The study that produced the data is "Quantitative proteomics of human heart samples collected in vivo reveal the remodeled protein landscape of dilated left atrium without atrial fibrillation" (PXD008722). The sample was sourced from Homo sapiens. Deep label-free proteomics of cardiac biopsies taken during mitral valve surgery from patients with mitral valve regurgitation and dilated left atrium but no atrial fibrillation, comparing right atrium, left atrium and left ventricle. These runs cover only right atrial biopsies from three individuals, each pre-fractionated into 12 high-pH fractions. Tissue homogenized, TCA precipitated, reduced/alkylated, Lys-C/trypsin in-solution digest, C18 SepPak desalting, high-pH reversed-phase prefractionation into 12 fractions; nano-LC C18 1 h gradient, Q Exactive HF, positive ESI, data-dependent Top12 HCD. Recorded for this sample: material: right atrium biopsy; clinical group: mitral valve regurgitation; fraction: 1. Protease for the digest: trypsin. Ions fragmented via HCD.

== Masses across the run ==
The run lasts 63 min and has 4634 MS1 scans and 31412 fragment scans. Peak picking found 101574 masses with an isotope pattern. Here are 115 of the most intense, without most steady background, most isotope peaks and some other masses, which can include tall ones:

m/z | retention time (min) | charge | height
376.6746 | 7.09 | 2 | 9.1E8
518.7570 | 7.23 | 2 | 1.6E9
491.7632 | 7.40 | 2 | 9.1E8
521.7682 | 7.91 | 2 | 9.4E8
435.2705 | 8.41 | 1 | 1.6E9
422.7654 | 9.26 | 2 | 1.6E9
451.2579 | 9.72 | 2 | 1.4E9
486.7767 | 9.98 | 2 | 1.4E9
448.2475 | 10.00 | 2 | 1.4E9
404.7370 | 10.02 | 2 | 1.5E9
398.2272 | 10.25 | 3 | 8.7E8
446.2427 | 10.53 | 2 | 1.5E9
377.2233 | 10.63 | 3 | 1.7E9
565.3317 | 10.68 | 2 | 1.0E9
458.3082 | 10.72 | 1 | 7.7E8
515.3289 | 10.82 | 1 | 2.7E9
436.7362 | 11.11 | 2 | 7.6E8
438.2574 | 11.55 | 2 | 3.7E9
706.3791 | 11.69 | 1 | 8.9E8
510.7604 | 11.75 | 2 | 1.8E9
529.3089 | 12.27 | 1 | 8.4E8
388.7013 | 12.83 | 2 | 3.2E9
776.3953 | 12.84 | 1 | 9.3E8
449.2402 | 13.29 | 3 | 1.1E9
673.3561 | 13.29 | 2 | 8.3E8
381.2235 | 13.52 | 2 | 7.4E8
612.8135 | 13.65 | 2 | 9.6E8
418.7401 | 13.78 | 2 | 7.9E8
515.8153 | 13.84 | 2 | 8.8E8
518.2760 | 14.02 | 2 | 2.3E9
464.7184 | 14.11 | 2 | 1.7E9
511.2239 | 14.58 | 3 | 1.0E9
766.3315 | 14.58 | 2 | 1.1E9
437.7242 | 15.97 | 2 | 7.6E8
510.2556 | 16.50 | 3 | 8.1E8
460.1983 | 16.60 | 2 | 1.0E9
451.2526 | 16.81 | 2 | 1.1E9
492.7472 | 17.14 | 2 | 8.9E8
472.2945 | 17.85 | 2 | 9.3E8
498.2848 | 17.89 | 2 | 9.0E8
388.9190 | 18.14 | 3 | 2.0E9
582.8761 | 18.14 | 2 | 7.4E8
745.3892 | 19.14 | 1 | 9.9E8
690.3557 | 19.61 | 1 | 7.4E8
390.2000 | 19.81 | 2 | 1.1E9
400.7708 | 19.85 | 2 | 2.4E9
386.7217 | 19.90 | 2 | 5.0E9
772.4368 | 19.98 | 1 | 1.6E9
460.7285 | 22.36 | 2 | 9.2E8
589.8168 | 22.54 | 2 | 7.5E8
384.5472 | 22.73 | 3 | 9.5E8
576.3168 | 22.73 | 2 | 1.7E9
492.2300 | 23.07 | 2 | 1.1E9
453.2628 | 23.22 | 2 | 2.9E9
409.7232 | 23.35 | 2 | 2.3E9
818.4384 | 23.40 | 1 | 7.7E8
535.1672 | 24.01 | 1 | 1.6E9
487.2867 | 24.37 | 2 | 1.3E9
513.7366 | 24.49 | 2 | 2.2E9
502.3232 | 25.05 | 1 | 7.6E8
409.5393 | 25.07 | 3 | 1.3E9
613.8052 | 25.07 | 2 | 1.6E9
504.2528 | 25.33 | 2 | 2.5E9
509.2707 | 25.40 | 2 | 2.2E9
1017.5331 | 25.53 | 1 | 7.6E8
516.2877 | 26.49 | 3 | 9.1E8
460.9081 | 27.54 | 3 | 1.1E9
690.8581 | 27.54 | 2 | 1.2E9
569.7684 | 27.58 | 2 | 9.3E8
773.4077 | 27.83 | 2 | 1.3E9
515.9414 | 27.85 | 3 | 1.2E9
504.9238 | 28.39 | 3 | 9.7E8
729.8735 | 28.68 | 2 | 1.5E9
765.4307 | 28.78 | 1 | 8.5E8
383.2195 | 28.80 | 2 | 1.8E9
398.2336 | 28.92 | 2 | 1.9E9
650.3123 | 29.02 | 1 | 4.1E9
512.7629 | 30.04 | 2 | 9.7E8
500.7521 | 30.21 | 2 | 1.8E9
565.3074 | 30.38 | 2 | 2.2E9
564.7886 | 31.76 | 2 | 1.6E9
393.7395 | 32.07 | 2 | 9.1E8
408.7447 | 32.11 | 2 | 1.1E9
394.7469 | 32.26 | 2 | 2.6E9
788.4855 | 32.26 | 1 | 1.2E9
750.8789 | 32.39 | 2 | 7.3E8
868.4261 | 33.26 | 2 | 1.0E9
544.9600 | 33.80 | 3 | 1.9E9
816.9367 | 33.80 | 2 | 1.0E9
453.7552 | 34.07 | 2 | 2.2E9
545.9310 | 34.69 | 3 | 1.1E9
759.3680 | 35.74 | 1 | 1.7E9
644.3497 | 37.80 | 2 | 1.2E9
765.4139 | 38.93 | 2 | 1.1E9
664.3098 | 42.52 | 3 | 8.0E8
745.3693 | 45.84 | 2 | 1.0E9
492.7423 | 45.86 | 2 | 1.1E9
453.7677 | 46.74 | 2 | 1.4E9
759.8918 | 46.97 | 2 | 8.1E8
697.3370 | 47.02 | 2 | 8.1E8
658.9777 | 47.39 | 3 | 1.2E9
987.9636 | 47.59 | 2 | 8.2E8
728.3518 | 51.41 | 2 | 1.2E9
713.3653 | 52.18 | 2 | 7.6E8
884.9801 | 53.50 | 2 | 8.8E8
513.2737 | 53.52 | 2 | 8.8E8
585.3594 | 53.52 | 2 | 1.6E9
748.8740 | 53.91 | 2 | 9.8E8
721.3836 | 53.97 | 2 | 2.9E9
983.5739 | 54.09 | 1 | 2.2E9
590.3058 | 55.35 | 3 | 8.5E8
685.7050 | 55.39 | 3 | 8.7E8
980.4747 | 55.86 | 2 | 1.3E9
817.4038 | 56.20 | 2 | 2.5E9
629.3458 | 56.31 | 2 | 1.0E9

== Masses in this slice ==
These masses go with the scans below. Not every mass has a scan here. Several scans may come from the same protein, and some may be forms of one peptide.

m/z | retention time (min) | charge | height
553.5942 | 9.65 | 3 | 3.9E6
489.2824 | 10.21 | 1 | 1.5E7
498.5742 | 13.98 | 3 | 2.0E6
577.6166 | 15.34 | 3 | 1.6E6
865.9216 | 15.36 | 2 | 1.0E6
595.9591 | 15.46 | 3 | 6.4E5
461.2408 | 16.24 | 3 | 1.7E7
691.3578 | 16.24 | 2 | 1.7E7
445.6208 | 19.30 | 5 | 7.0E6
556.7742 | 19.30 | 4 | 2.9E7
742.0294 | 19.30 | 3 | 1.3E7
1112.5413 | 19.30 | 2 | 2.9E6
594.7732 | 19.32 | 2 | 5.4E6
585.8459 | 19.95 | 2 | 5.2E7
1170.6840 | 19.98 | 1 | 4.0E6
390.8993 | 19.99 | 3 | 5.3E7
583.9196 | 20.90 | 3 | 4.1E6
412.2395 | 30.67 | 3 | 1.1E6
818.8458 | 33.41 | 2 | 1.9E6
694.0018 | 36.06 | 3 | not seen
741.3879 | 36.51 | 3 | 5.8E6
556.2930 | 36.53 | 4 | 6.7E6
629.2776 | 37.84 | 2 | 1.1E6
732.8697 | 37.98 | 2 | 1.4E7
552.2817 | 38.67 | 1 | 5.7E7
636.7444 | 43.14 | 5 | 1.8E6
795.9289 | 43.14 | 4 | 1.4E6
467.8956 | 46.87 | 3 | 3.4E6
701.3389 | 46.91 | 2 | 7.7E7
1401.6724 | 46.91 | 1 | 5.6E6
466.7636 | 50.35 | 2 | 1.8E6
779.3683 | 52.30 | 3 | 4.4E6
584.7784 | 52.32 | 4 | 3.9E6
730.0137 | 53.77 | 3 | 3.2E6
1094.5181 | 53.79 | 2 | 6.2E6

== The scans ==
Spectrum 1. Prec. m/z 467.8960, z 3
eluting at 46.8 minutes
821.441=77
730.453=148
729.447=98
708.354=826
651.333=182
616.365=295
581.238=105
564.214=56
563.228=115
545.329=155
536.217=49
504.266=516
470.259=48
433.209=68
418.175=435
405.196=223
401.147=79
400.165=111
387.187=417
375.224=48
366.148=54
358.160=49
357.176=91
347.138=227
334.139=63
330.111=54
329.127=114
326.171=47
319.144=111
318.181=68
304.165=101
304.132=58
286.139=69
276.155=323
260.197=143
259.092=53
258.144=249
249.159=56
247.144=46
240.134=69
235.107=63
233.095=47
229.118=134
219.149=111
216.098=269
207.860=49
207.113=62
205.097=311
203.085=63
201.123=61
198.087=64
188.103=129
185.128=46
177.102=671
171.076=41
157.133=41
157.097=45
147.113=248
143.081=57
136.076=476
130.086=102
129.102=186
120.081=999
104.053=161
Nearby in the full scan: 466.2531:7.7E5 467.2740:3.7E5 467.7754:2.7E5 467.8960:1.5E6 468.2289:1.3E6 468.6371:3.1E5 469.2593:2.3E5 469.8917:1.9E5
Labelled peaks: y1 +K (147.11), y2 +E (276.16), y3 +E (405.20), y4 +V (504.27), y5 +F (651.33), y5++ (326.17), y6 +G (708.35), y7 +I (821.44), b2 +NT (216.10), b3 +M (347.14), b4 +A (418.18), b5 +Y (581.24), y1-H2O (129.10), y1-NH3 (130.09), y2-H2O (258.14), y3-H2O (387.19), b2-H2O (198.09), b3-H2O (329.13), b3-NH3 (330.11), b4-H2O (400.17), b4-NH3 (401.15), b5-H2O (563.23), b5-NH3 (564.21), a2 (188.10), a3 (319.14), internal GF-CO (177.10), internal VE-CO (201.12), internal MA (203.09), internal GF (205.10), internal AY-CO (207.11), internal FV-CO (219.15), internal VE (229.12), internal TM (233.10), internal AY (235.11), internal FV (247.14), internal EE (259.09), internal TMA (304.13), internal GFV (304.17), internal IGF (318.18), internal VEE (358.16), internal MAY (366.15), internal GFVE (433.21), immonium M (104.05), immonium F (120.08), immonium Y (136.08)
Assignment: NTMAYIGFVEEK (prob. 99%)

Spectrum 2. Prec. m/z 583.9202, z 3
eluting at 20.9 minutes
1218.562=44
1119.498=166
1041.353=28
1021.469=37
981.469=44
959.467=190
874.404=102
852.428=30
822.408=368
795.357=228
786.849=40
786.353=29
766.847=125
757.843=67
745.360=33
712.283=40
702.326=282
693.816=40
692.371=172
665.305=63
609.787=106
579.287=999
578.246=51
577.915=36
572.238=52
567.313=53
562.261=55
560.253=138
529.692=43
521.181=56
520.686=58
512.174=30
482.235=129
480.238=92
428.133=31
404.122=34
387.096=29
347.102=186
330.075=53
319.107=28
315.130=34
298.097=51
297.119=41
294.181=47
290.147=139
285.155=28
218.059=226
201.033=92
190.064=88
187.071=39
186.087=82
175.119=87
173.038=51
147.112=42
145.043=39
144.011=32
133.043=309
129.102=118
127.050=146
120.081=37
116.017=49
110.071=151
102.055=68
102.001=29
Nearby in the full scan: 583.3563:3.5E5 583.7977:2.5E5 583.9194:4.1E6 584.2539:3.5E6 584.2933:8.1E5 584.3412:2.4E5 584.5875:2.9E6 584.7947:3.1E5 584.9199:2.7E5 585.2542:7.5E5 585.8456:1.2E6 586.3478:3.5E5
Labelled peaks: y1 +R (175.12), y4 +GSY (482.24), y5 +P (579.29), y5++ (290.15), y6 +L (692.37), y8 +H[Oxidation]N (959.47), y8++ (480.24), y9 +C[Carbamidomethyl] (1119.50), y9++ (560.25), y10 +V (1218.56), y10++ (609.79), y12++ +GQ (702.33), y13++ +E (766.85), y14++ +G (795.36), b2 +C[Carbamidomethyl]G (218.06), b3 +E (347.10), b4 +G (404.12), b9++ (529.69), y5-NH3 (562.26), y11-NH3++ (665.31), y12-NH3++ (693.82), y13-H2O++ (757.84), y14-H2O++ (786.35), y14-NH3++ (786.85), b9-NH3 (1041.35), b9-H2O++ (520.69), b9-NH3++ (521.18), a1 (133.04), a2 (190.06), a3 (319.11), precursor-H2O+++ (577.92), precursor-NH3+++ (578.25), internal GQ (186.09), internal GE (187.07), internal GQV (285.16), internal EGQ-H2O (297.12), internal EGQ (315.13), internal C[Carbamidomethyl]H[Oxidation]N (428.13), immonium E (102.06), immonium H (110.07)
Assignment: C[Carbamidomethyl]GEGQVC[Carbamidomethyl]H[Oxidation]NLPGSYR (prob. 35%); alternatively none of these (prob. 65%)

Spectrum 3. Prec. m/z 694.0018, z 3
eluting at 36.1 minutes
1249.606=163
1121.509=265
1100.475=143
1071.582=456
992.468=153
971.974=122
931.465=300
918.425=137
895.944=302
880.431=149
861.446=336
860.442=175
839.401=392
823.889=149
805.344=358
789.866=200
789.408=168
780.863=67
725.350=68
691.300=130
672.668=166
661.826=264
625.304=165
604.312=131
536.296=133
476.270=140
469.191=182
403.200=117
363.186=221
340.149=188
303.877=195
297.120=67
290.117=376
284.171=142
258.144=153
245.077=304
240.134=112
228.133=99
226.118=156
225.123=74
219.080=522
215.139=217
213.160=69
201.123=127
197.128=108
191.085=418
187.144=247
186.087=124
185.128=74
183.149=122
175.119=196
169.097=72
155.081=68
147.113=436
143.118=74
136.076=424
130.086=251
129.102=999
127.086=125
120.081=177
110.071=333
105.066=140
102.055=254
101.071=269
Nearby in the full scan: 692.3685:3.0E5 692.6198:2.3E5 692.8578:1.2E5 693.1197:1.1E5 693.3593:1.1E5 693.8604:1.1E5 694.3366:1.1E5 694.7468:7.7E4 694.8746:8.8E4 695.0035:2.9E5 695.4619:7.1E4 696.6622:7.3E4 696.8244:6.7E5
Labelled peaks: y1 +K (147.11), y3 +SE (363.19), y4 +L (476.27), y8 (992.47), y9 +E (1121.51), y10 +K (1249.61), y10++ (625.30), y12++ +AE (725.35), y13++ +E (789.87), y14++ +V (839.40), y15++ +L (895.94), y16++ +A (931.47), b2 +M[Oxidation]A (219.08), b3 +A (290.12), b4 +L (403.20), y1-H2O (129.10), y1-NH3 (130.09), y2-H2O (258.14), y13-H2O++ (780.86), b2-CH4SO (155.08), b3-CH4SO (226.12), a2 (191.09), precursor-CH4SO+++ (672.67), immonium E (102.06)
Assignment: M[Oxidation]AALVEAEKEC[Carbamidomethyl]NLELSEK (prob. 99%)

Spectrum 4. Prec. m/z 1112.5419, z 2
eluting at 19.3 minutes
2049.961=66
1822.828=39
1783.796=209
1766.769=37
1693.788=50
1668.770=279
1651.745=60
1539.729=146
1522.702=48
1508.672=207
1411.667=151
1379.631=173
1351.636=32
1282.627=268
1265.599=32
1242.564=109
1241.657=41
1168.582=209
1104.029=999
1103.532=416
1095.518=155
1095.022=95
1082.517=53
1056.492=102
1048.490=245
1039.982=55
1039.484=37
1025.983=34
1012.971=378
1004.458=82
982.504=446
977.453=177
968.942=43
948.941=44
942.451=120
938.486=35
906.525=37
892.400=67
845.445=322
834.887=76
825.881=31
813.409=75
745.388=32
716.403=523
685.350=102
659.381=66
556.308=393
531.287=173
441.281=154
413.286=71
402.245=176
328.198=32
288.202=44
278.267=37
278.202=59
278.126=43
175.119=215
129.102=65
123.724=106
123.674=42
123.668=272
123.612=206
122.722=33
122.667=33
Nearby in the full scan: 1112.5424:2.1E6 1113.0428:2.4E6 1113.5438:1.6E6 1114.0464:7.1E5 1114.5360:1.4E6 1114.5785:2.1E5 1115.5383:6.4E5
Labelled peaks: y1 +R (175.12), y2 +I (288.20), y3 +N (402.25), y4 +E (531.29), y5 +K (659.38), y6 +G (716.40), y7 +E (845.45), y8 +H (982.50), y9 +W (1168.58), y10 +N (1282.63), y11 +E (1411.67), y12 +Q (1539.73), y13 +E (1668.77), y13++ (834.89), y14 +D (1783.80), y14++ (892.40), y15++ +I (948.94), y16++ +G (977.45), y17++ +A (1012.97), y18++ +A (1048.49), b4 (328.20), b5 +I (441.28), b6 +D (556.31), b7 +E (685.35), b8 +Q (813.41), b9 +E (942.45), b10 +N (1056.49), b11 +W (1242.56), b12 +H (1379.63), b13 +E (1508.67), b15 +GK (1693.79), b16 +E (1822.83), b17++ +N (968.94), b18 +I (2049.96), y10-NH3 (1265.60), y12-NH3 (1522.70), y13-NH3 (1651.75), y13-H2O++ (825.88), y14-NH3 (1766.77), y17-NH3++ (1004.46), y18-NH3++ (1039.98), a5 (413.29), a12 (1351.64), precursor-H2O++ (1103.53), precursor-NH3++ (1104.03)
Assignment: KAAGIDEQENWHEGKENIR (prob. 99%)

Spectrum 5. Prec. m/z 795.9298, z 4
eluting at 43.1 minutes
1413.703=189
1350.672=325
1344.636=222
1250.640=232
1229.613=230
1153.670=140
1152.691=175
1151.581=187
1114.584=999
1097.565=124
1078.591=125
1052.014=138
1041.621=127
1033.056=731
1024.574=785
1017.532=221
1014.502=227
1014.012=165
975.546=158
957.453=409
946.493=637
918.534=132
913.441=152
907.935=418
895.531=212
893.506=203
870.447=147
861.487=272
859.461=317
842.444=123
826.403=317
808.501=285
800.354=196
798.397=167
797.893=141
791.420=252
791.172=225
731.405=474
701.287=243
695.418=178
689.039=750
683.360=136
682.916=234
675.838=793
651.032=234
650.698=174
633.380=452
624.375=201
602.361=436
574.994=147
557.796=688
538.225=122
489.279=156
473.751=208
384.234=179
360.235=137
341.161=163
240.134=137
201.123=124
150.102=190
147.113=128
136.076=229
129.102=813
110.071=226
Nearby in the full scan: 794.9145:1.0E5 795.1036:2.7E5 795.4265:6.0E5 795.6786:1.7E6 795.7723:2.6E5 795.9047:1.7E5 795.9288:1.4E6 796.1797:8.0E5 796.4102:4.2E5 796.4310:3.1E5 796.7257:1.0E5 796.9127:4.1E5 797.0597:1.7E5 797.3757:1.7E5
Labelled peaks: y1 +K (147.11), y3 +RG (360.24), y4 +E (489.28), y5 +I (602.36), y6 +E (731.41), y7 +Q (859.46), y8 +S (946.49), y8++ (473.75), y9 +A (1017.53), y10 +P (1114.58), y10++ (557.80), y11 +D (1229.61), y12 +D (1344.64), y14++ +HL (797.89), y15++ +G (826.40), y16++ +Y (907.94), y18++ +IV (1014.01), b3 +LNR (384.23), b6 +PLT (695.42), b7 +L (808.50), b8 +S (895.53), b9 +E (1024.57), b11++ +KI (633.38), b12++ +V (682.92), b15++ +YGH (861.49), b17++ +LD (975.55), b17+++ (650.70), b18++ +D (1033.06), b18+++ (689.04), y1-H2O (129.10), y10-NH3 (1097.57), b11-H2O++ (624.38), precursor-NH3++++ (791.17), internal LS (201.12), immonium H (110.07), immonium Y (136.08), b17+++ isotope (651.03), precursor-NH3++++ isotope (791.42), y14++ isotope (798.40)
Assignment: LNRPLTLSEKIVYGHLDDPASQEIERGK isolated at M+2 (prob. 99%)

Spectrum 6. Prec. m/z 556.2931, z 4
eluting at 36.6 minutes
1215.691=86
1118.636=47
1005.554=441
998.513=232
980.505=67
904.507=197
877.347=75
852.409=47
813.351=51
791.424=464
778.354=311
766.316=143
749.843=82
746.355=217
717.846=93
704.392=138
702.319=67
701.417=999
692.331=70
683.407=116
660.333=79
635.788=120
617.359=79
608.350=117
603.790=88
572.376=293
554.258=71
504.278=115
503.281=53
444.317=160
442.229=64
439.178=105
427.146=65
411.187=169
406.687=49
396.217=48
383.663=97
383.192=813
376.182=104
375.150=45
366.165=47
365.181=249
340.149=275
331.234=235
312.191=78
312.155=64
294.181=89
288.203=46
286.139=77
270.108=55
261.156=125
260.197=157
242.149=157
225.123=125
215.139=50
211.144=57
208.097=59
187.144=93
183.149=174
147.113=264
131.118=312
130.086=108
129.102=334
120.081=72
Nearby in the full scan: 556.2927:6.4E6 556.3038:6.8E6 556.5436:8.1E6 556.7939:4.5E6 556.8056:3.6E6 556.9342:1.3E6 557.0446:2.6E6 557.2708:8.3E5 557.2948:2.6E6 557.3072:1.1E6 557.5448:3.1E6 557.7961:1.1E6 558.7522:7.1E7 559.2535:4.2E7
Labelled peaks: y1 +K (147.11), y3 +GG (261.16), y4 +D (376.18), y5 +K (504.28), y6 +L (617.36), y7 +S (704.39), y8 +S (791.42), y8++ (396.22), y9 +I (904.51), y10 +T (1005.55), y10++ (503.28), y11 +L (1118.64), y12 +P (1215.69), y12++ (608.35), b2 +LQ (242.15), y1-H2O (129.10), y1-NH3 (130.09), b2-NH3 (225.12), b7-NH3++ (365.18), internal PLT-H2O (294.18), internal PLT (312.19), immonium F (120.08)
Assignment: LQGGKDFNM[Oxidation]PLTISSLKDGGK (prob. 99%)

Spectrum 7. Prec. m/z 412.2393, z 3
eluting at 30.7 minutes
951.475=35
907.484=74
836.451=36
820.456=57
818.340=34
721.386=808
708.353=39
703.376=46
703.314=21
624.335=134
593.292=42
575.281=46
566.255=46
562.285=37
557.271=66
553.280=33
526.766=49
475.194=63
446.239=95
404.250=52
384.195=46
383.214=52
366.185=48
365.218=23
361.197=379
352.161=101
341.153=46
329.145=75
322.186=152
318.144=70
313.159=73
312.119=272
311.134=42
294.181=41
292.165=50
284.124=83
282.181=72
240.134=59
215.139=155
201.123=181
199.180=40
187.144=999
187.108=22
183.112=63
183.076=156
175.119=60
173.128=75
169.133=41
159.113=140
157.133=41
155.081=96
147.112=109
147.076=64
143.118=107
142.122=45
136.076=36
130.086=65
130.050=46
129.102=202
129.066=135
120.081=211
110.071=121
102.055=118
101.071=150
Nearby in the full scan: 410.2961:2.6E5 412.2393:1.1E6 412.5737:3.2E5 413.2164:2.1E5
Labelled peaks: y1 +K (147.11), y3 +KE (404.25), y5 +GY (624.34), y6 +P (721.39), y6++ (361.20), y7 +V (820.46), y8 +S (907.48), b2 +TL (215.14), y1-H2O (129.10), y1-NH3 (130.09), y6-H2O (703.38), a2 (187.14), internal PG (155.08), internal SV-CO (159.11), internal LS-CO (173.13), internal LS-H2O (183.11), internal SV (187.11), internal LS (201.12), internal YK (292.17), internal PGY (318.14), internal PGYK (446.24), internal PGYKE (575.28), immonium E (102.06), immonium Y (136.08)
Assignment: TLLSVPGYKEK (prob. 99%)

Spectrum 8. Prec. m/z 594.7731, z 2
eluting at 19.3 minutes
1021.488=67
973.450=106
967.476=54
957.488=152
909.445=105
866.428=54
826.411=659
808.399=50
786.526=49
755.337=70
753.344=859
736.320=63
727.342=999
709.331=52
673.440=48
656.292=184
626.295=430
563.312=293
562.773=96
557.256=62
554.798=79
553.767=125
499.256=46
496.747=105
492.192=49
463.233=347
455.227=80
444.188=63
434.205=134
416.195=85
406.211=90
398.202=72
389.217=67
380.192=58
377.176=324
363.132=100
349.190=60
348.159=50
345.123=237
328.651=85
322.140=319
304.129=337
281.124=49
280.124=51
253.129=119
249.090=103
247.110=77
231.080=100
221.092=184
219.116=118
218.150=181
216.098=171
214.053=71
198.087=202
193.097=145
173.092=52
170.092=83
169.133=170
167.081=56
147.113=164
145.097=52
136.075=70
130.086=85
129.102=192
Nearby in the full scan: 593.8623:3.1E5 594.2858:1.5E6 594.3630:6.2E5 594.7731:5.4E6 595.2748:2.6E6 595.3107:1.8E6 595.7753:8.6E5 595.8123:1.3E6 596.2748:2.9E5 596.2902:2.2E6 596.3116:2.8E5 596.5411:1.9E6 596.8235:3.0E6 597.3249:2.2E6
Labelled peaks: y1 +K (147.11), y2 +A (218.15), y3 +M (349.19), y4 +G (406.21), y5 +G (463.23), y6 +Y (626.30), y7 +T (727.34), y8 +V (826.41), y9 +M[Oxidation] (973.45), b3 +GGT (216.10), b4 +M[Oxidation] (363.13), y1-H2O (129.10), y1-NH3 (130.09), y7-H2O (709.33), y8-H2O (808.40), y9-CH4SO (909.45), y11-H2O++ (557.26), b3-H2O (198.09), b4-H2O (345.12), b5-CH4SO (398.20), b5-H2O (444.19), precursor-CH4SO++ (562.77), internal M[Oxidation]V-CO (219.12), internal TM[Oxidation]-H2O (231.08), internal M[Oxidation]V (247.11), internal TM[Oxidation] (249.09), internal TM[Oxidation]V (348.16), immonium Y (136.08)
Assignment: GGTM[Oxidation]VTYGGMAK (prob. 99%)
Looks chimeric with: GYTLPPHC[Carbamidomethyl]SR (2+, m/z 594.28): b2 (221.09), b3 (322.14), y5 (656.29), y6 (753.34), y7 (866.43), y8 (967.48)

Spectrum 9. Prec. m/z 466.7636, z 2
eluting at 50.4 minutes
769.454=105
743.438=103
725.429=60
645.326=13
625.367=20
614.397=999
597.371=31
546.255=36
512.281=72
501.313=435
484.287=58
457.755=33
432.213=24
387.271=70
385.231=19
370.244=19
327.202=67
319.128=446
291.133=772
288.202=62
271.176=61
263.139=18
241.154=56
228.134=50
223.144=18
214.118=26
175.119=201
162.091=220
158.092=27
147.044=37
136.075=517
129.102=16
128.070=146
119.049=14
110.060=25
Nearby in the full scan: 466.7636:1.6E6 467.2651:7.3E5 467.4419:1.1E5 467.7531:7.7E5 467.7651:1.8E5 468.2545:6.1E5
Labelled peaks: y1 +R (175.12), y2 +L (288.20), y3 +V (387.27), y4 +N (501.31), b4 (432.21), b5 +N (546.26), b6 +V (645.33), y1-NH3 (158.09), y2-NH3 (271.18), y3-NH3 (370.24), y4-NH3 (484.29), precursor-H2O++ (457.76), internal NVL (327.20)
Assignment: DSTKNVLR (prob. 65%); alternatively none of these (prob. 35%)

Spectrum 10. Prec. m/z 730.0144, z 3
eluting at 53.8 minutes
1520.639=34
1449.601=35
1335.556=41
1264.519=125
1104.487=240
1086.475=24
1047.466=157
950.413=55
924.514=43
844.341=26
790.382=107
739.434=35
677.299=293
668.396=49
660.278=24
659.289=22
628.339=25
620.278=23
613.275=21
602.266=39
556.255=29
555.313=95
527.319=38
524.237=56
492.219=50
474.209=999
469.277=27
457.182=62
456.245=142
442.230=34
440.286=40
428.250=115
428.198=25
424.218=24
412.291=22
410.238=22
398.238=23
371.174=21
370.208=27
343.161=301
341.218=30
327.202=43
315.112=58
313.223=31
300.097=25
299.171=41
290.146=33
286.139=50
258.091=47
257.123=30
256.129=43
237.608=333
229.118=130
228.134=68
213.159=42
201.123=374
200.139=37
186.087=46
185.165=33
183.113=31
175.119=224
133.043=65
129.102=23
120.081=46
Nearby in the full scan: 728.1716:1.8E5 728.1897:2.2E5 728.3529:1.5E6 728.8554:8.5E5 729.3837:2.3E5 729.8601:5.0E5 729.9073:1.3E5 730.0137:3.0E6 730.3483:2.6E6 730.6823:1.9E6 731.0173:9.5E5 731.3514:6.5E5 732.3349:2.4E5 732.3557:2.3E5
Labelled peaks: y1 +R (175.12), y2 +D (290.15), y3 +W[Oxidation] (492.22), y4 +Q (620.28), y5 +G (677.30), y6 +I (790.38), y7 +C[Carbamidomethyl] (950.41), y8 +P (1047.47), y8++ (524.24), y9 +G (1104.49), y10 +C[Carbamidomethyl] (1264.52), y11 +A (1335.56), y12 +N (1449.60), y13 +A (1520.64), b2 +DL (229.12), b3 +G (286.14), b4 +G (343.16), b5 +I (456.25), b6 +V (555.31), b7 +L (668.40), b8 +A (739.43), b10 +NA (924.51), y3-H2O (474.21), y3-H2O++ (237.61), y4-H2O (602.27), y5-H2O (659.29), y5-NH3 (660.28), y9-H2O (1086.48), a2 (201.12), a5 (428.25), a6 (527.32), internal IV-CO (185.17), internal AN (186.09), internal IV (213.16), internal LGG (228.13), internal ANA (257.12), internal PC[Carbamidomethyl] (258.09), internal LAN (299.17), internal C[Carbamidomethyl]GP (315.11), internal GGIV (327.20), internal LGGI (341.22), internal LANA (370.21), internal PC[Carbamidomethyl]I (371.17), internal VLAN (398.24), internal GPC[Carbamidomethyl]I (428.20), internal PC[Carbamidomethyl]IGQ (556.26), immonium C(cam) (133.04)
Assignment: DLGGIVLANAC[Carbamidomethyl]GPC[Carbamidomethyl]IGQW[Oxidation]DR (prob. 90%)

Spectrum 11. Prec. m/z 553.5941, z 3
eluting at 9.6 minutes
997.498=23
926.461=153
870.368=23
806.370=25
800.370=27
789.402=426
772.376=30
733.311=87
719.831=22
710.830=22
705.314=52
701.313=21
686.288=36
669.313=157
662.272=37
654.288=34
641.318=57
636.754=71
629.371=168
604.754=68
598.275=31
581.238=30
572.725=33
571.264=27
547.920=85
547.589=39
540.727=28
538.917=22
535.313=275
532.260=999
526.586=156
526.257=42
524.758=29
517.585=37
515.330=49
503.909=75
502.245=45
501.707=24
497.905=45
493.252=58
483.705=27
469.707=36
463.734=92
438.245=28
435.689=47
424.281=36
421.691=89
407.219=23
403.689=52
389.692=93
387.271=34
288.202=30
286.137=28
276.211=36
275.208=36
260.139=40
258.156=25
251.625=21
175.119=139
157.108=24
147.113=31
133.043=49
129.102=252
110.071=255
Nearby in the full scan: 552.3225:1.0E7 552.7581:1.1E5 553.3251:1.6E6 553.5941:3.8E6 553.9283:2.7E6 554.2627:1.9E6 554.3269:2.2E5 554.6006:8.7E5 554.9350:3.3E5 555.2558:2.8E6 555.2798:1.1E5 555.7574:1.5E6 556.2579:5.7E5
Labelled peaks: y1 +R (175.12), y2 +I (288.20), y3 +V (387.27), y4 +Q (515.33), y5 +N (629.37), y6 +C[Carbamidomethyl] (789.40), y7 +H (926.46), y7++ (463.73), y8 +A (997.50), y11++ +PM[Oxidation]C[Carbamidomethyl] (701.31), b2 +RT (258.16), b4 +PM[Oxidation] (502.25), b4++ (251.63), b5 +C[Carbamidomethyl] (662.27), b6 +A (733.31), b7 +H (870.37), b7++ (435.69), b9++ +C[Carbamidomethyl]N (572.73), b10++ +Q (636.75), b11++ +V (686.29), y1-H2O (157.11), y6-NH3 (772.38), y11-CH4SO++ (669.31), b4-CH4SO (438.25), b5-CH4SO (598.28), b7-CH4SO (806.37), a6 (705.31), precursor-CH4SO+++ (532.26), precursor-H2O+++ (547.59), precursor-NH3+++ (547.92), immonium H (110.07), immonium C(cam) (133.04)
Assignment: RTPM[Oxidation]C[Carbamidomethyl]AHC[Carbamidomethyl]NQVIR (prob. 99%)

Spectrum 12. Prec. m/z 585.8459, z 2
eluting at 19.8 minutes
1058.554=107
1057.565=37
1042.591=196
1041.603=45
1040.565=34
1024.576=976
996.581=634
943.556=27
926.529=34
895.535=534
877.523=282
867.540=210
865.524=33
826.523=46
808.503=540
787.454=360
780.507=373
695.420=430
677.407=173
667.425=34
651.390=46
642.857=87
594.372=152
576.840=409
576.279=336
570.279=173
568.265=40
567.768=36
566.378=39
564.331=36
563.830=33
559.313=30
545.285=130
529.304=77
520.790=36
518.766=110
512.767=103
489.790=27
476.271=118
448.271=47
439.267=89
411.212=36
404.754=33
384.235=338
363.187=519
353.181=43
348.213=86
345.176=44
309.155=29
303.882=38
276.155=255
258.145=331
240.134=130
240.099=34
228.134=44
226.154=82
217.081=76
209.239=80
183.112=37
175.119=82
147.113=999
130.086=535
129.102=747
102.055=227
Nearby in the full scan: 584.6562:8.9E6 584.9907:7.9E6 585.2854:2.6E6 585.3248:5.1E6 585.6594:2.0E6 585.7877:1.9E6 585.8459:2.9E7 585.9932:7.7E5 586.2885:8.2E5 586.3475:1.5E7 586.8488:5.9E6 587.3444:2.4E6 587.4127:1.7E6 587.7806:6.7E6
Labelled peaks: y1 +K (147.11), y2 +E (276.16), y3 +S (363.19), y4 +L (476.27), y7 +PLT (787.45), y8 +R (943.56), y9++ +N (529.30), b2 +LN (228.13), b3 +R (384.24), b5 +PL (594.37), b6 +T (695.42), b6++ (348.21), b7 +L (808.50), b7++ (404.75), b8 +S (895.54), b8++ (448.27), b9 +E (1024.58), y1-H2O (129.10), y1-NH3 (130.09), y2-H2O (258.15), y3-H2O (345.18), y5-H2O (559.31), y8-NH3 (926.53), y9-NH3 (1040.57), y9-NH3++ (520.79), b6-H2O (677.41), b8-H2O (877.52), b8-H2O++ (439.27), a5 (566.38), a6 (667.43), a7 (780.51), a8 (867.54), a9 (996.58), precursor-H2O++ (576.84), internal SE (217.08), immonium E (102.06)
Assignment: LNRPLTLSEK (prob. 99%)

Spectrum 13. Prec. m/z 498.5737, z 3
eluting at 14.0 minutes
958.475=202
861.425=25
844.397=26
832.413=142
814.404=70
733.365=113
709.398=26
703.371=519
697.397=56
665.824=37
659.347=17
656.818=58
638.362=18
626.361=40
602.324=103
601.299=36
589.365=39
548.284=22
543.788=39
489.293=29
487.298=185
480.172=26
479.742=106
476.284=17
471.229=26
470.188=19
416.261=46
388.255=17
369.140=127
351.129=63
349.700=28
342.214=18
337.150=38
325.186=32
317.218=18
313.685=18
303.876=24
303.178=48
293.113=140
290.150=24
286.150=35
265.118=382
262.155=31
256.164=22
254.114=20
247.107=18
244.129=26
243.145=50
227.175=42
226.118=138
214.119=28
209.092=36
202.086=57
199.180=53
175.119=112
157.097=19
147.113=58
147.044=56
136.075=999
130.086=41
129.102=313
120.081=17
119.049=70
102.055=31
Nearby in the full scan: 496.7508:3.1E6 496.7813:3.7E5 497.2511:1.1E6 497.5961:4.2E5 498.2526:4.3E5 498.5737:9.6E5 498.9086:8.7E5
Labelled peaks: y1 +K (147.11), y3 +GL (317.22), y4 +A (388.26), y5 +C[Carbamidomethyl] (548.28), y8 +GGA (733.37), y9 +Q (861.43), y10 +P (958.48), y10++ (479.74), y11++ +K (543.79), y12++ +D (601.30), y13++ +E (665.82), b2 +YE (293.11), y1-H2O (129.10), y1-NH3 (130.09), y9-NH3 (844.40), y10-NH3++ (471.23), y13-H2O++ (656.82), a2 (265.12), internal PQ (226.12), internal DK (244.13), immonium E (102.06), immonium Y (136.08)
Assignment: YEDKPQGGAC[Carbamidomethyl]AGLK (prob. 99%)

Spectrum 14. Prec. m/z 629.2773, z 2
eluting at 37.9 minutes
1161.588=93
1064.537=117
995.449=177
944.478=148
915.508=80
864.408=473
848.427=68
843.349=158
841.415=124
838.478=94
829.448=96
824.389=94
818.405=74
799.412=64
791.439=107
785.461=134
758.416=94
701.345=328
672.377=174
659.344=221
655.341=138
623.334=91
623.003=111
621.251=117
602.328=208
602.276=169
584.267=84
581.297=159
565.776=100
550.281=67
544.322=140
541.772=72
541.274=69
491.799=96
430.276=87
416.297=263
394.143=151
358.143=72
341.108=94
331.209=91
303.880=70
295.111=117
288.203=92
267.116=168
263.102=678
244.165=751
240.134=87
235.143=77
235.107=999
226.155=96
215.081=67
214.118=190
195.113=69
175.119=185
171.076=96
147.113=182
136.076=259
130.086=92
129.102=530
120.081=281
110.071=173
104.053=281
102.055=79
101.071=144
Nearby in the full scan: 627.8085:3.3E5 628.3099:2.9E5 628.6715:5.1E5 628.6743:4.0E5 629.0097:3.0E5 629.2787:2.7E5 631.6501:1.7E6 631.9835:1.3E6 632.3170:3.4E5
Labelled peaks: y1 +K (147.11), y2 +P (244.17), y5 +S[Formyl]QD (602.28), y6 +V (701.35), y7 +Y (864.41), y8 +M (995.45), b2 +DF (263.10), b3 +M (394.14), y1-H2O (129.10), y1-NH3 (130.09), y2-H2O (226.16), y5-H2O (584.27), a2 (235.11), internal MY-CO (267.12), internal MY (295.11), immonium Q (101.07), immonium M (104.05), immonium F (120.08), immonium Y (136.08)
Assignment: DFMYVS[Formyl]QDPK (prob. 85%); alternatively none of these (prob. 15%)

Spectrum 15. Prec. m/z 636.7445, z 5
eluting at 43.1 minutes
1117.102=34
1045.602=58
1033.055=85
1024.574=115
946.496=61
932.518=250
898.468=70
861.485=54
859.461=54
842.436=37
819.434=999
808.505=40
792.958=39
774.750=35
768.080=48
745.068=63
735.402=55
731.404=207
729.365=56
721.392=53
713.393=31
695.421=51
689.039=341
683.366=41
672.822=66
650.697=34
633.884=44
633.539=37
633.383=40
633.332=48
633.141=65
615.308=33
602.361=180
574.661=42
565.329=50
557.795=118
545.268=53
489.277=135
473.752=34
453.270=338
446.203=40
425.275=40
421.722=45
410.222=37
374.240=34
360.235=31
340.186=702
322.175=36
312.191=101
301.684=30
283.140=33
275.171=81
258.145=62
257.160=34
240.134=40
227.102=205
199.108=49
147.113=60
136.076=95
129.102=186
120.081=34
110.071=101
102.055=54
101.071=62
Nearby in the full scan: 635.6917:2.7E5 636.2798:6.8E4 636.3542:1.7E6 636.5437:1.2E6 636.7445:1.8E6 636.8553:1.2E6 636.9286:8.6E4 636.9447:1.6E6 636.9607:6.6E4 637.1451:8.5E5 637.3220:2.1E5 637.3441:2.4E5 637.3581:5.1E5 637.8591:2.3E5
Labelled peaks: y1 +K (147.11), y3 +RG (360.24), y4 +E (489.28), y5 +I (602.36), y5++ (301.68), y6 +E (731.40), y7 +Q (859.46), y8 +S (946.50), y8++ (473.75), y10++ +PA (557.80), y11++ +D (615.31), y12++ +D (672.82), y13++ +L (729.37), b6 (695.42), b7 +L (808.51), b9 +SE (1024.57), b11++ +KI (633.38), b14++ +VYG (792.96), b15++ +H (861.49), b15+++ (574.66), b17+++ +LD (650.70), b18++ +D (1033.06), b18+++ (689.04), b19+++ +P (721.39), b20++ +A (1117.10), b20+++ (745.07), y1-H2O (129.10), y6-H2O (713.39), y7-NH3 (842.44), y7-NH3++ (421.72), precursor-NH3^5 (633.14), internal PLT (312.19), internal PLTL (425.28), immonium Q (101.07), immonium E (102.06), immonium H (110.07), immonium Y (136.08), b11++ isotope (633.88)
Assignment: LNRPLTLSEKIVYGHLDDPASQEIERGK isolated at M+1 (prob. 99%)

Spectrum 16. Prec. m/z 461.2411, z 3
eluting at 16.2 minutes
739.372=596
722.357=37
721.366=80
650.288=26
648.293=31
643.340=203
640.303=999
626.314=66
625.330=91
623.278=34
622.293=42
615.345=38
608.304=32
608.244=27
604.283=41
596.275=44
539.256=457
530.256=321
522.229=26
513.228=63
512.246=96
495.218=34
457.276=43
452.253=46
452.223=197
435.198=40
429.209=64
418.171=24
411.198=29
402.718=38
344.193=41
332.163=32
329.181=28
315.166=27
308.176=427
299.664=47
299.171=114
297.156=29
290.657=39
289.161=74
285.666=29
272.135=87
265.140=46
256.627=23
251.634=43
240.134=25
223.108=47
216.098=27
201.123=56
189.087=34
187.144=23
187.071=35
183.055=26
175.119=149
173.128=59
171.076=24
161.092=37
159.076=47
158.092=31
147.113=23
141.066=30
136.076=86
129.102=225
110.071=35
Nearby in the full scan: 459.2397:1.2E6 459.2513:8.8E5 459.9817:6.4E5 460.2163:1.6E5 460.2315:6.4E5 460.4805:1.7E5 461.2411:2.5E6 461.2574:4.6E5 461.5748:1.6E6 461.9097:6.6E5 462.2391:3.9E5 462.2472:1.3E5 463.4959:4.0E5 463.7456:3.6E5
Labelled peaks: y1 +R (175.12), y2 +N (289.16), y3 +Y (452.22), y4 +S (539.26), y5 +T (640.30), y6 +V (739.37), b2 +GE (187.07), b3 +K (315.17), b4 +N (429.21), b5 +T (530.26), b6 +I (643.34), y1-NH3 (158.09), y2-NH3 (272.14), y3-NH3 (435.20), y4-NH3 (522.23), y5-H2O (622.29), y5-NH3 (623.28), y6-H2O (721.37), b3-H2O (297.16), b4-H2O (411.20), b5-H2O (512.25), b5-NH3 (513.23), b5-H2O++ (256.63), b6-H2O (625.33), b6-NH3 (626.31), a2 (159.08), a6 (615.35), internal TS-CO (161.09), internal TS-H2O (171.08), internal VT-CO (173.13), internal TS (189.09), internal VT (201.12), internal NT (216.10), internal NTI (329.18), internal KNT (344.19), internal KNTI (457.28), immonium Y (136.08)
Assignment: GEKNTIVTSYNR (prob. 99%)

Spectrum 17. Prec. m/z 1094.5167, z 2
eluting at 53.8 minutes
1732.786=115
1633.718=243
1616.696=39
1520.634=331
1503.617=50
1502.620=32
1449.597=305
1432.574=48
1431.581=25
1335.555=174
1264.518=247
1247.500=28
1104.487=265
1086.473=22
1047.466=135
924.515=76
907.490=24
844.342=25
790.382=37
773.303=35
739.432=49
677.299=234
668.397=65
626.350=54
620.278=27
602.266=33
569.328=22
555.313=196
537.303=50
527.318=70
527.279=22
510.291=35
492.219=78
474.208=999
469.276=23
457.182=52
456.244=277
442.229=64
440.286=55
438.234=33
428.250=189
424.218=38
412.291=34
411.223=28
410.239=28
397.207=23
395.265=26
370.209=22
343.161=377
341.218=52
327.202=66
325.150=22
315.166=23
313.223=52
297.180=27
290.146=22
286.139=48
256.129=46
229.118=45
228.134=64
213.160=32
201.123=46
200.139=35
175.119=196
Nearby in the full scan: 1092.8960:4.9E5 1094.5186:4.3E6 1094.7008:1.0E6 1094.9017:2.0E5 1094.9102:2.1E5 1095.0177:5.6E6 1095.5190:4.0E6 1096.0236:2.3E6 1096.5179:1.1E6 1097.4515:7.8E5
Same neutral mass as scan 10, at another charge and at about the same time. The peaks in common include scan 10's y5, y6, y8, y9, y10, y11, y12 and y13.
Labelled peaks: y1 +R (175.12), y2 +D (290.15), y3 +W[Oxidation] (492.22), y4 +Q (620.28), y5 +G (677.30), y6 +I (790.38), y8 +PC[Carbamidomethyl] (1047.47), y9 +G (1104.49), y10 +C[Carbamidomethyl] (1264.52), y11 +A (1335.56), y12 +N (1449.60), y13 +A (1520.63), y14 +L (1633.72), y15 +V (1732.79), b2 +DL (229.12), b3 +G (286.14), b4 +G (343.16), b5 +I (456.24), b6 +V (555.31), b7 +L (668.40), b8 +A (739.43), b10 +NA (924.52), y3-H2O (474.21), y4-H2O (602.27), y9-H2O (1086.47), y10-NH3 (1247.50), y12-H2O (1431.58), y12-NH3 (1432.57), y13-H2O (1502.62), y13-NH3 (1503.62), y14-NH3 (1616.70), b4-H2O (325.15), b5-H2O (438.23), b6-H2O (537.30), b10-NH3 (907.49), a2 (201.12), a4 (315.17), a5 (428.25), a6 (527.32), internal IV (213.16), internal LGG (228.13), internal GGIV (327.20), internal LGGI (341.22), internal LANA (370.21)
Assignment: DLGGIVLANAC[Carbamidomethyl]GPC[Carbamidomethyl]IGQW[Oxidation]DR (prob. 90%)

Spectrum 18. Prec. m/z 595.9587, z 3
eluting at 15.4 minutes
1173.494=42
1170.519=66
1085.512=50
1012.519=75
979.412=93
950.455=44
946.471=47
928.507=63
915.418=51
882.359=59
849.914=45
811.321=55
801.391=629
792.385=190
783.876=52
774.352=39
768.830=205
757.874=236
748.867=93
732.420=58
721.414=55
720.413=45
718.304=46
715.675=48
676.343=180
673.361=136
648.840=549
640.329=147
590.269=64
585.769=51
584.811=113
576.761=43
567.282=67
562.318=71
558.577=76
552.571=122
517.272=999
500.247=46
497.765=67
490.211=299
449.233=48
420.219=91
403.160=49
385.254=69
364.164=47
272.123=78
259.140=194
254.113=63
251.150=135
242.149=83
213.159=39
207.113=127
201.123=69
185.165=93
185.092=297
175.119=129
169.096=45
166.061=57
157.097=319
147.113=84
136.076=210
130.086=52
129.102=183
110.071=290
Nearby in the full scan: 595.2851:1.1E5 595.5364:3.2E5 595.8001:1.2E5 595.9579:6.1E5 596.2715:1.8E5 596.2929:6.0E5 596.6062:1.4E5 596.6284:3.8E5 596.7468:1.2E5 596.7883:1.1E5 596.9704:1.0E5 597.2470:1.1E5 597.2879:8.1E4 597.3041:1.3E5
Labelled peaks: y1 +R (175.12), y4 +STG (420.22), y5 +P (517.27), y5++ (259.14), y7 +GV (673.36), y10 +PNQ (1012.52), y11++ +R (584.81), y12++ +Q (648.84), y13++ +W[Dioxidation] (757.87), y14++ +S (801.39), y15++ +P (849.91), b2 +SP (185.09), b3 +S (272.12), b6 +W[Dioxidation]QR (774.35), b10 (1170.52), b10++ (585.77), y5-NH3 (500.25), y9-H2O++ (449.23), y12-NH3++ (640.33), y13-H2O++ (748.87), y14-H2O++ (792.39), b3-H2O (254.11), b10-H2O++ (576.76), a2 (157.10), internal PSW[Dioxidation] (403.16), internal SW[Dioxidation]QR (590.27)
Assignment: SPSW[Dioxidation]QRPNQGVPSTGR (prob. 90%)

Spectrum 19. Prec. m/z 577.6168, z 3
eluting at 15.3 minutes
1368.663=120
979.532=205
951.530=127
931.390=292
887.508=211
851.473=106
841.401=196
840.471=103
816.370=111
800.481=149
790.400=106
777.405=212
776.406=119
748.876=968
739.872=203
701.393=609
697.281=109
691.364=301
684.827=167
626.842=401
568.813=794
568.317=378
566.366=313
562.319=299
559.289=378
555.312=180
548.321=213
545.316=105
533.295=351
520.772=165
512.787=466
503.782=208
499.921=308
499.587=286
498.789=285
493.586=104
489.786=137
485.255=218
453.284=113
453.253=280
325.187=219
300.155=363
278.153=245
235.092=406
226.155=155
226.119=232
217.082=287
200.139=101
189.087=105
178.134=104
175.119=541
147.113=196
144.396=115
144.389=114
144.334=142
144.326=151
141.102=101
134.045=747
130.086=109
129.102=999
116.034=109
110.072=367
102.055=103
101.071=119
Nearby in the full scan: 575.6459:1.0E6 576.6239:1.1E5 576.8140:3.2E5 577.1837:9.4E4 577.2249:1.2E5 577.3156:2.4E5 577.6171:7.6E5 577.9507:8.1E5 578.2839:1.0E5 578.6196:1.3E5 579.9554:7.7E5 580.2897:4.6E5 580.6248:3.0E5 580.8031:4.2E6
Labelled peaks: y1 +D (134.05), y2 +T (235.09), b2 +KP (226.16), b4 +QV (453.28), b5 +L (566.37), b7 +PH (800.48), b8 +S (887.51), b9++ +H (512.79), b10++ +V (562.32), b11++ +E (626.84), b12++ +E (691.36), b13++ +D (748.88), y1-H2O (116.03), y2-H2O (217.08), b9-H2O++ (503.78), b13-H2O++ (739.87), b14-H2O++ (790.40), internal PQV (325.19), immonium Q (101.07), immonium E (102.06), immonium H (110.07)
Assignment: KPQVLPHSHVEEDTD (prob. 99%)

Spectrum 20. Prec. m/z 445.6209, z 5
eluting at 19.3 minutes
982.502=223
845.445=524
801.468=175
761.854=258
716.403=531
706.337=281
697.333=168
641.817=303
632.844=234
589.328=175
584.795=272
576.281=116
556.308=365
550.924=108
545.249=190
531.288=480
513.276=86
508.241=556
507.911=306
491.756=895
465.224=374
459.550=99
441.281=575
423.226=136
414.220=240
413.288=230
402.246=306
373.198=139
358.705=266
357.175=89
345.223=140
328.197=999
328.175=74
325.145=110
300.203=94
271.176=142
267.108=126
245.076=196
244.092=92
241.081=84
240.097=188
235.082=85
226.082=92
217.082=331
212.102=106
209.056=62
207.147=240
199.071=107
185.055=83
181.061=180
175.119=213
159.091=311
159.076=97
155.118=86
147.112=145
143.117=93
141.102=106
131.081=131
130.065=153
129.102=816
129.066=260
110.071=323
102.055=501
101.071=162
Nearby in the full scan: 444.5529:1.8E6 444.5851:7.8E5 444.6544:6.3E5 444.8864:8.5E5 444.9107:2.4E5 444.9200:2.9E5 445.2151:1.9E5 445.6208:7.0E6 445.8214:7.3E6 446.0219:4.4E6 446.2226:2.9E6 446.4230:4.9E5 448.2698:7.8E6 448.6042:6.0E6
Same neutral mass as scan 4, in a different charge state and at about the same time. Shared peaks include scan 4's b5, b6, y1, y3, y4, y6, y7 and y8.
Labelled peaks: y1 +R (175.12), y3 +NI (402.25), y4 +E (531.29), y6 +GK (716.40), y6++ (358.71), y7 +E (845.45), y7++ (423.23), y8 +H (982.50), y8++ (491.76), y8+++ (328.18), y9++ +W (584.80), y10++ +N (641.82), y11++ +E (706.34), b3 +KAA (271.18), b4 +G (328.20), b5 +I (441.28), b6 +D (556.31), y4-H2O (513.28), y7-H2O++ (414.22), y9-NH3++ (576.28), y11-H2O++ (697.33), y12-NH3++ (761.85), a4 (300.20), a5 (413.29), internal AG (129.07), internal DE-CO (217.08), internal EN-H2O (226.08), internal EN (244.09), internal DE (245.08), internal HE (267.11), internal ENI (357.18), immonium Q (101.07), immonium E (102.06), immonium H (110.07), immonium W (159.09)
Assignment: KAAGIDEQENWHEGKENIR (prob. 99%)

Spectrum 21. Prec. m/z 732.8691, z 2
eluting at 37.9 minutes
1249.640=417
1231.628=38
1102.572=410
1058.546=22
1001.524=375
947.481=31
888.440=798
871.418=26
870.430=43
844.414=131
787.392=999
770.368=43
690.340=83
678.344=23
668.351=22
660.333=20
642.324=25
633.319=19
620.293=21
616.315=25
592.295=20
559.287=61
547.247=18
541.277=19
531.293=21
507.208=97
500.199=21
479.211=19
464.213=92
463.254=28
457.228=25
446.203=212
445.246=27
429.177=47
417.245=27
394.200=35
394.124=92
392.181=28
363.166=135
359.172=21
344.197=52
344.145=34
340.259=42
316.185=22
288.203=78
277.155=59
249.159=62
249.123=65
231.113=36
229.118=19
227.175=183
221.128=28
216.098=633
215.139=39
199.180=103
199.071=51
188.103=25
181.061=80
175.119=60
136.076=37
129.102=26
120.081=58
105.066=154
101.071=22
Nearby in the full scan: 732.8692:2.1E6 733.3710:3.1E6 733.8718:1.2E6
Labelled peaks: y1 +R (175.12), y2 +I (288.20), y3 +Q[Deamidated] (417.25), y5 +SE (633.32), y6 +G (690.34), y7 +P (787.39), y7++ (394.20), y8 +T (888.44), y9 +I (1001.52), y10 +T (1102.57), y11 +F (1249.64), b2 +SQ (216.10), b3 +F (363.17), b4 +T (464.21), b6 +IT (678.34), y7-NH3 (770.37), y8-H2O (870.43), y8-NH3 (871.42), y11-H2O (1231.63), y11-H2O++ (616.32), b2-NH3 (199.07), b4-H2O (446.20), b5-H2O (559.29), b6-H2O (660.33), a2 (188.10), internal TI (215.14), internal FT-CO (221.13), internal FT-H2O (231.11), internal FT (249.12), internal TIT (316.19), internal FTIT (463.25), internal PGSEQ[Deamidated] (500.20), immonium Q (101.07), immonium F (120.08)
Assignment: SQFTITPGSEQ[Deamidated]IR (prob. 99%)

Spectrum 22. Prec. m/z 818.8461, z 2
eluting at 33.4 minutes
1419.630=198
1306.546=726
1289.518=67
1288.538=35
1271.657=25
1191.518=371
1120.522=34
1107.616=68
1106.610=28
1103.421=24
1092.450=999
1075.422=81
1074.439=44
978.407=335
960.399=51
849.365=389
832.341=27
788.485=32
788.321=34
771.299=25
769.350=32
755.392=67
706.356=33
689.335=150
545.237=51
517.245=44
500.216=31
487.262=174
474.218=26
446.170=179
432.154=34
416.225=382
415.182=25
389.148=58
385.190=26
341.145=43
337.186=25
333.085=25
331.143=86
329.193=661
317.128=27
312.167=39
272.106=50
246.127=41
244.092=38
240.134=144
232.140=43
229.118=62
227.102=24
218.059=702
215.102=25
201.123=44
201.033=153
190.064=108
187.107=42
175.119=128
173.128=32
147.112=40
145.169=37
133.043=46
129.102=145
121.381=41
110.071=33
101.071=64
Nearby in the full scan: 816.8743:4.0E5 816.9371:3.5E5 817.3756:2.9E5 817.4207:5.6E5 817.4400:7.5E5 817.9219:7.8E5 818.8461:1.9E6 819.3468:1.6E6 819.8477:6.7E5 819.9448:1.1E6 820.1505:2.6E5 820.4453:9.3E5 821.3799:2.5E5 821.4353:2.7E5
Labelled peaks: y1 +R (175.12), y2 +G (232.14), y3 +P (329.19), y4 +S (416.23), y5 +A (487.26), y6 +W[Oxidation] (689.34), y7 +C[Carbamidomethyl] (849.37), y8 +E (978.41), y9 +N (1092.45), y10 +V (1191.52), y11 +D (1306.55), y12 +I (1419.63), b2 +GC[Carbamidomethyl] (218.06), b3 +I (331.14), b4 +D (446.17), b5 +V (545.24), b7 +NE (788.32), y3-NH3 (312.17), y7-NH3 (832.34), y8-H2O (960.40), y9-H2O (1074.44), y9-NH3 (1075.42), y11-H2O (1288.54), y11-NH3 (1289.52), b7-NH3 (771.30), a2 (190.06), a5 (517.25), internal DV-CO (187.11), internal ID-CO (201.12), internal DV (215.10), internal ID (229.12), internal NE (244.09), internal C[Carbamidomethyl]ID (389.15), immonium C(cam) (133.04)
Assignment: GC[Carbamidomethyl]IDVNEC[Carbamidomethyl]W[Oxidation]ASPGR (prob. 90%)

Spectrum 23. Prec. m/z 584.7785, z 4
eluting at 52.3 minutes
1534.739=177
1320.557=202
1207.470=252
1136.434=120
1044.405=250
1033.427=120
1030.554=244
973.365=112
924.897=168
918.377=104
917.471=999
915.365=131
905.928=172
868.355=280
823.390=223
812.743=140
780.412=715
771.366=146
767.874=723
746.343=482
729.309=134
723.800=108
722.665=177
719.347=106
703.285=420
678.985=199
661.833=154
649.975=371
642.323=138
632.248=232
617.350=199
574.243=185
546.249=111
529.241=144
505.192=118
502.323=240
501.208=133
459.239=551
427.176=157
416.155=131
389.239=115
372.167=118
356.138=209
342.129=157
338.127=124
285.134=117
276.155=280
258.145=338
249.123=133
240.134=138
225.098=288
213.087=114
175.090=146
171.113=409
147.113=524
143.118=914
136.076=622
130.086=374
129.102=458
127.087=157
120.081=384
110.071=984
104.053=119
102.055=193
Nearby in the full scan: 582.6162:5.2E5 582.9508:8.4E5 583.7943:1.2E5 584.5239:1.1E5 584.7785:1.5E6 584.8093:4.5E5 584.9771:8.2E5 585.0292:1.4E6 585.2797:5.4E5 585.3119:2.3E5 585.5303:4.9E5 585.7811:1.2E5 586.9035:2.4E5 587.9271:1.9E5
Labelled peaks: y1 +K (147.11), y2 +E (276.16), y3 +L (389.24), y4 +L (502.32), y5 +D (617.35), y6 +Y (780.41), y7 +H (917.47), y7++ (459.24), y8 +I (1030.55), y10++ +EY (661.83), y11++ +N[Deamidated] (719.35), y12 +P (1534.74), y12++ (767.87), y14++ +FE (905.93), y15+++ +H (649.98), y16+++ +S (678.99), y17+++ +M (722.67), y18+++ +A (746.34), b2 +VA (171.11), y1-H2O (129.10), y1-NH3 (130.09), y2-H2O (258.15), y13-H2O++ (823.39), a2 (143.12), internal PN[Deamidated] (213.09), internal SH (225.10), internal HF (285.13), internal MSH-H2O (338.13), internal EPN[Deamidated] (342.13), internal MSH (356.14), internal SHF (372.17), internal HYD (416.16), internal AMSH (427.18), internal SHFE (501.21), internal PN[Deamidated]EY (505.19), internal IHYD (529.24), immonium E (102.06), immonium M (104.05), immonium H (110.07), immonium F (120.08), immonium Y (136.08)
Assignment: VAMSHFEPN[Deamidated]EYIHYDLLEK (prob. 99%)

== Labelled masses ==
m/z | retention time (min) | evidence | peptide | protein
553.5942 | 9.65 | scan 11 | RTPM[Oxidation]C[Carbamidomethyl]AHC[Carbamidomethyl]NQVIR | PDLIM5
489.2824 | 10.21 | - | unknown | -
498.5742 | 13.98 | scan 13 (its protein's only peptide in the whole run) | YEDKPQGGAC[Carbamidomethyl]AGLK | COA5 (rests on one peptide)
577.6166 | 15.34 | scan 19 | KPQVLPHSHVEEDTD | FBLN2
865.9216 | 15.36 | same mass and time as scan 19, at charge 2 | KPQVLPHSHVEEDTD | FBLN2
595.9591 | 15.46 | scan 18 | SPSW[Dioxidation]QRPNQGVPSTGR | PDLIM5
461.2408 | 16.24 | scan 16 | GEKNTIVTSYNR | ACO2
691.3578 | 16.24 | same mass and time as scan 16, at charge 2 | GEKNTIVTSYNR | ACO2
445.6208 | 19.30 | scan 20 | KAAGIDEQENWHEGKENIR | LAP3
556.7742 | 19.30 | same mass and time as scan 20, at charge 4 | KAAGIDEQENWHEGKENIR | LAP3
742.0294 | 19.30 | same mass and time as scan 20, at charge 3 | KAAGIDEQENWHEGKENIR | LAP3
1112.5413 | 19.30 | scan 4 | KAAGIDEQENWHEGKENIR | LAP3
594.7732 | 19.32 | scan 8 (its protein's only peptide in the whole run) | GGTM[Oxidation]VTYGGMAK | MECR (rests on one peptide)
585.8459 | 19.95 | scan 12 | LNRPLTLSEK | ACO2
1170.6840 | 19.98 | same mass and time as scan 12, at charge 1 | LNRPLTLSEK | ACO2
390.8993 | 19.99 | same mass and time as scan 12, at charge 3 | LNRPLTLSEK | ACO2
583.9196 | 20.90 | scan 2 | C[Carbamidomethyl]GEGQVC[Carbamidomethyl]H[Oxidation]NLPGSYR (only a guess) | FBLN2, if the peptide is right
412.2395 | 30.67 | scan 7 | TLLSVPGYKEK | VARS1
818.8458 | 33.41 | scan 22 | GC[Carbamidomethyl]IDVNEC[Carbamidomethyl]W[Oxidation]ASPGR | FBLN2
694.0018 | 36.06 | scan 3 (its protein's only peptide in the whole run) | M[Oxidation]AALVEAEKEC[Carbamidomethyl]NLELSEK | PDE4DIP (rests on one peptide)
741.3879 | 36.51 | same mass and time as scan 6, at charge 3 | LQGGKDFNM[Oxidation]PLTISSLKDGGK | PDLIM5
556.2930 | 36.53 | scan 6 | LQGGKDFNM[Oxidation]PLTISSLKDGGK | PDLIM5
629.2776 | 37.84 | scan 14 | DFMYVS[Formyl]QDPK | HADHB
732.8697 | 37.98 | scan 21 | SQFTITPGSEQ[Deamidated]IR | ACO2
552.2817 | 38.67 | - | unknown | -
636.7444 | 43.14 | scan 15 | LNRPLTLSEKIVYGHLDDPASQEIERGK isolated at M+1 | ACO2
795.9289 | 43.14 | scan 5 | LNRPLTLSEKIVYGHLDDPASQEIERGK isolated at M+2 | ACO2
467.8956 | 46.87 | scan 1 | NTMAYIGFVEEK | PDLIM5
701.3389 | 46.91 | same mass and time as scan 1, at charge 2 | NTMAYIGFVEEK | PDLIM5
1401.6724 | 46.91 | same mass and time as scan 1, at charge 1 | NTMAYIGFVEEK | PDLIM5
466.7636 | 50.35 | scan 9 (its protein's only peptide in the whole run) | DSTKNVLR (uncertain) | IQCD, if the peptide is right (rests on one peptide)
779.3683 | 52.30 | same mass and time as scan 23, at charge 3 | VAMSHFEPN[Deamidated]EYIHYDLLEK | ACO2
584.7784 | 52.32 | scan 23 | VAMSHFEPN[Deamidated]EYIHYDLLEK | ACO2
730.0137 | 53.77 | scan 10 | DLGGIVLANAC[Carbamidomethyl]GPC[Carbamidomethyl]IGQW[Oxidation]DR | ACO2
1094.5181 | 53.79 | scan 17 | DLGGIVLANAC[Carbamidomethyl]GPC[Carbamidomethyl]IGQW[Oxidation]DR | ACO2

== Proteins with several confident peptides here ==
- Scans 1, 6, 11 and 18: 4 peptides of PDZ and LIM domain protein 5 (PDLIM5, Q96HC4). These scans cover residues 18-38, 360-375, 416-428 and 451-462 of its 596 residues.
- Scans 5, 10, 12, 15, 16, 17, 21 and 23: 6 peptides of Aconitate hydratase, mitochondrial (ACO2, Q99798). These scans cover residues 32-50, 59-86, 412-424, 438-457 and 463-474 of its 780 residues.
- Scans 19 and 22: 2 peptides of Fibulin-2 (FBLN2, P98095). These scans cover residues 408-422 and 898-911 of its 1184 residues. Scan 2 may belong here too.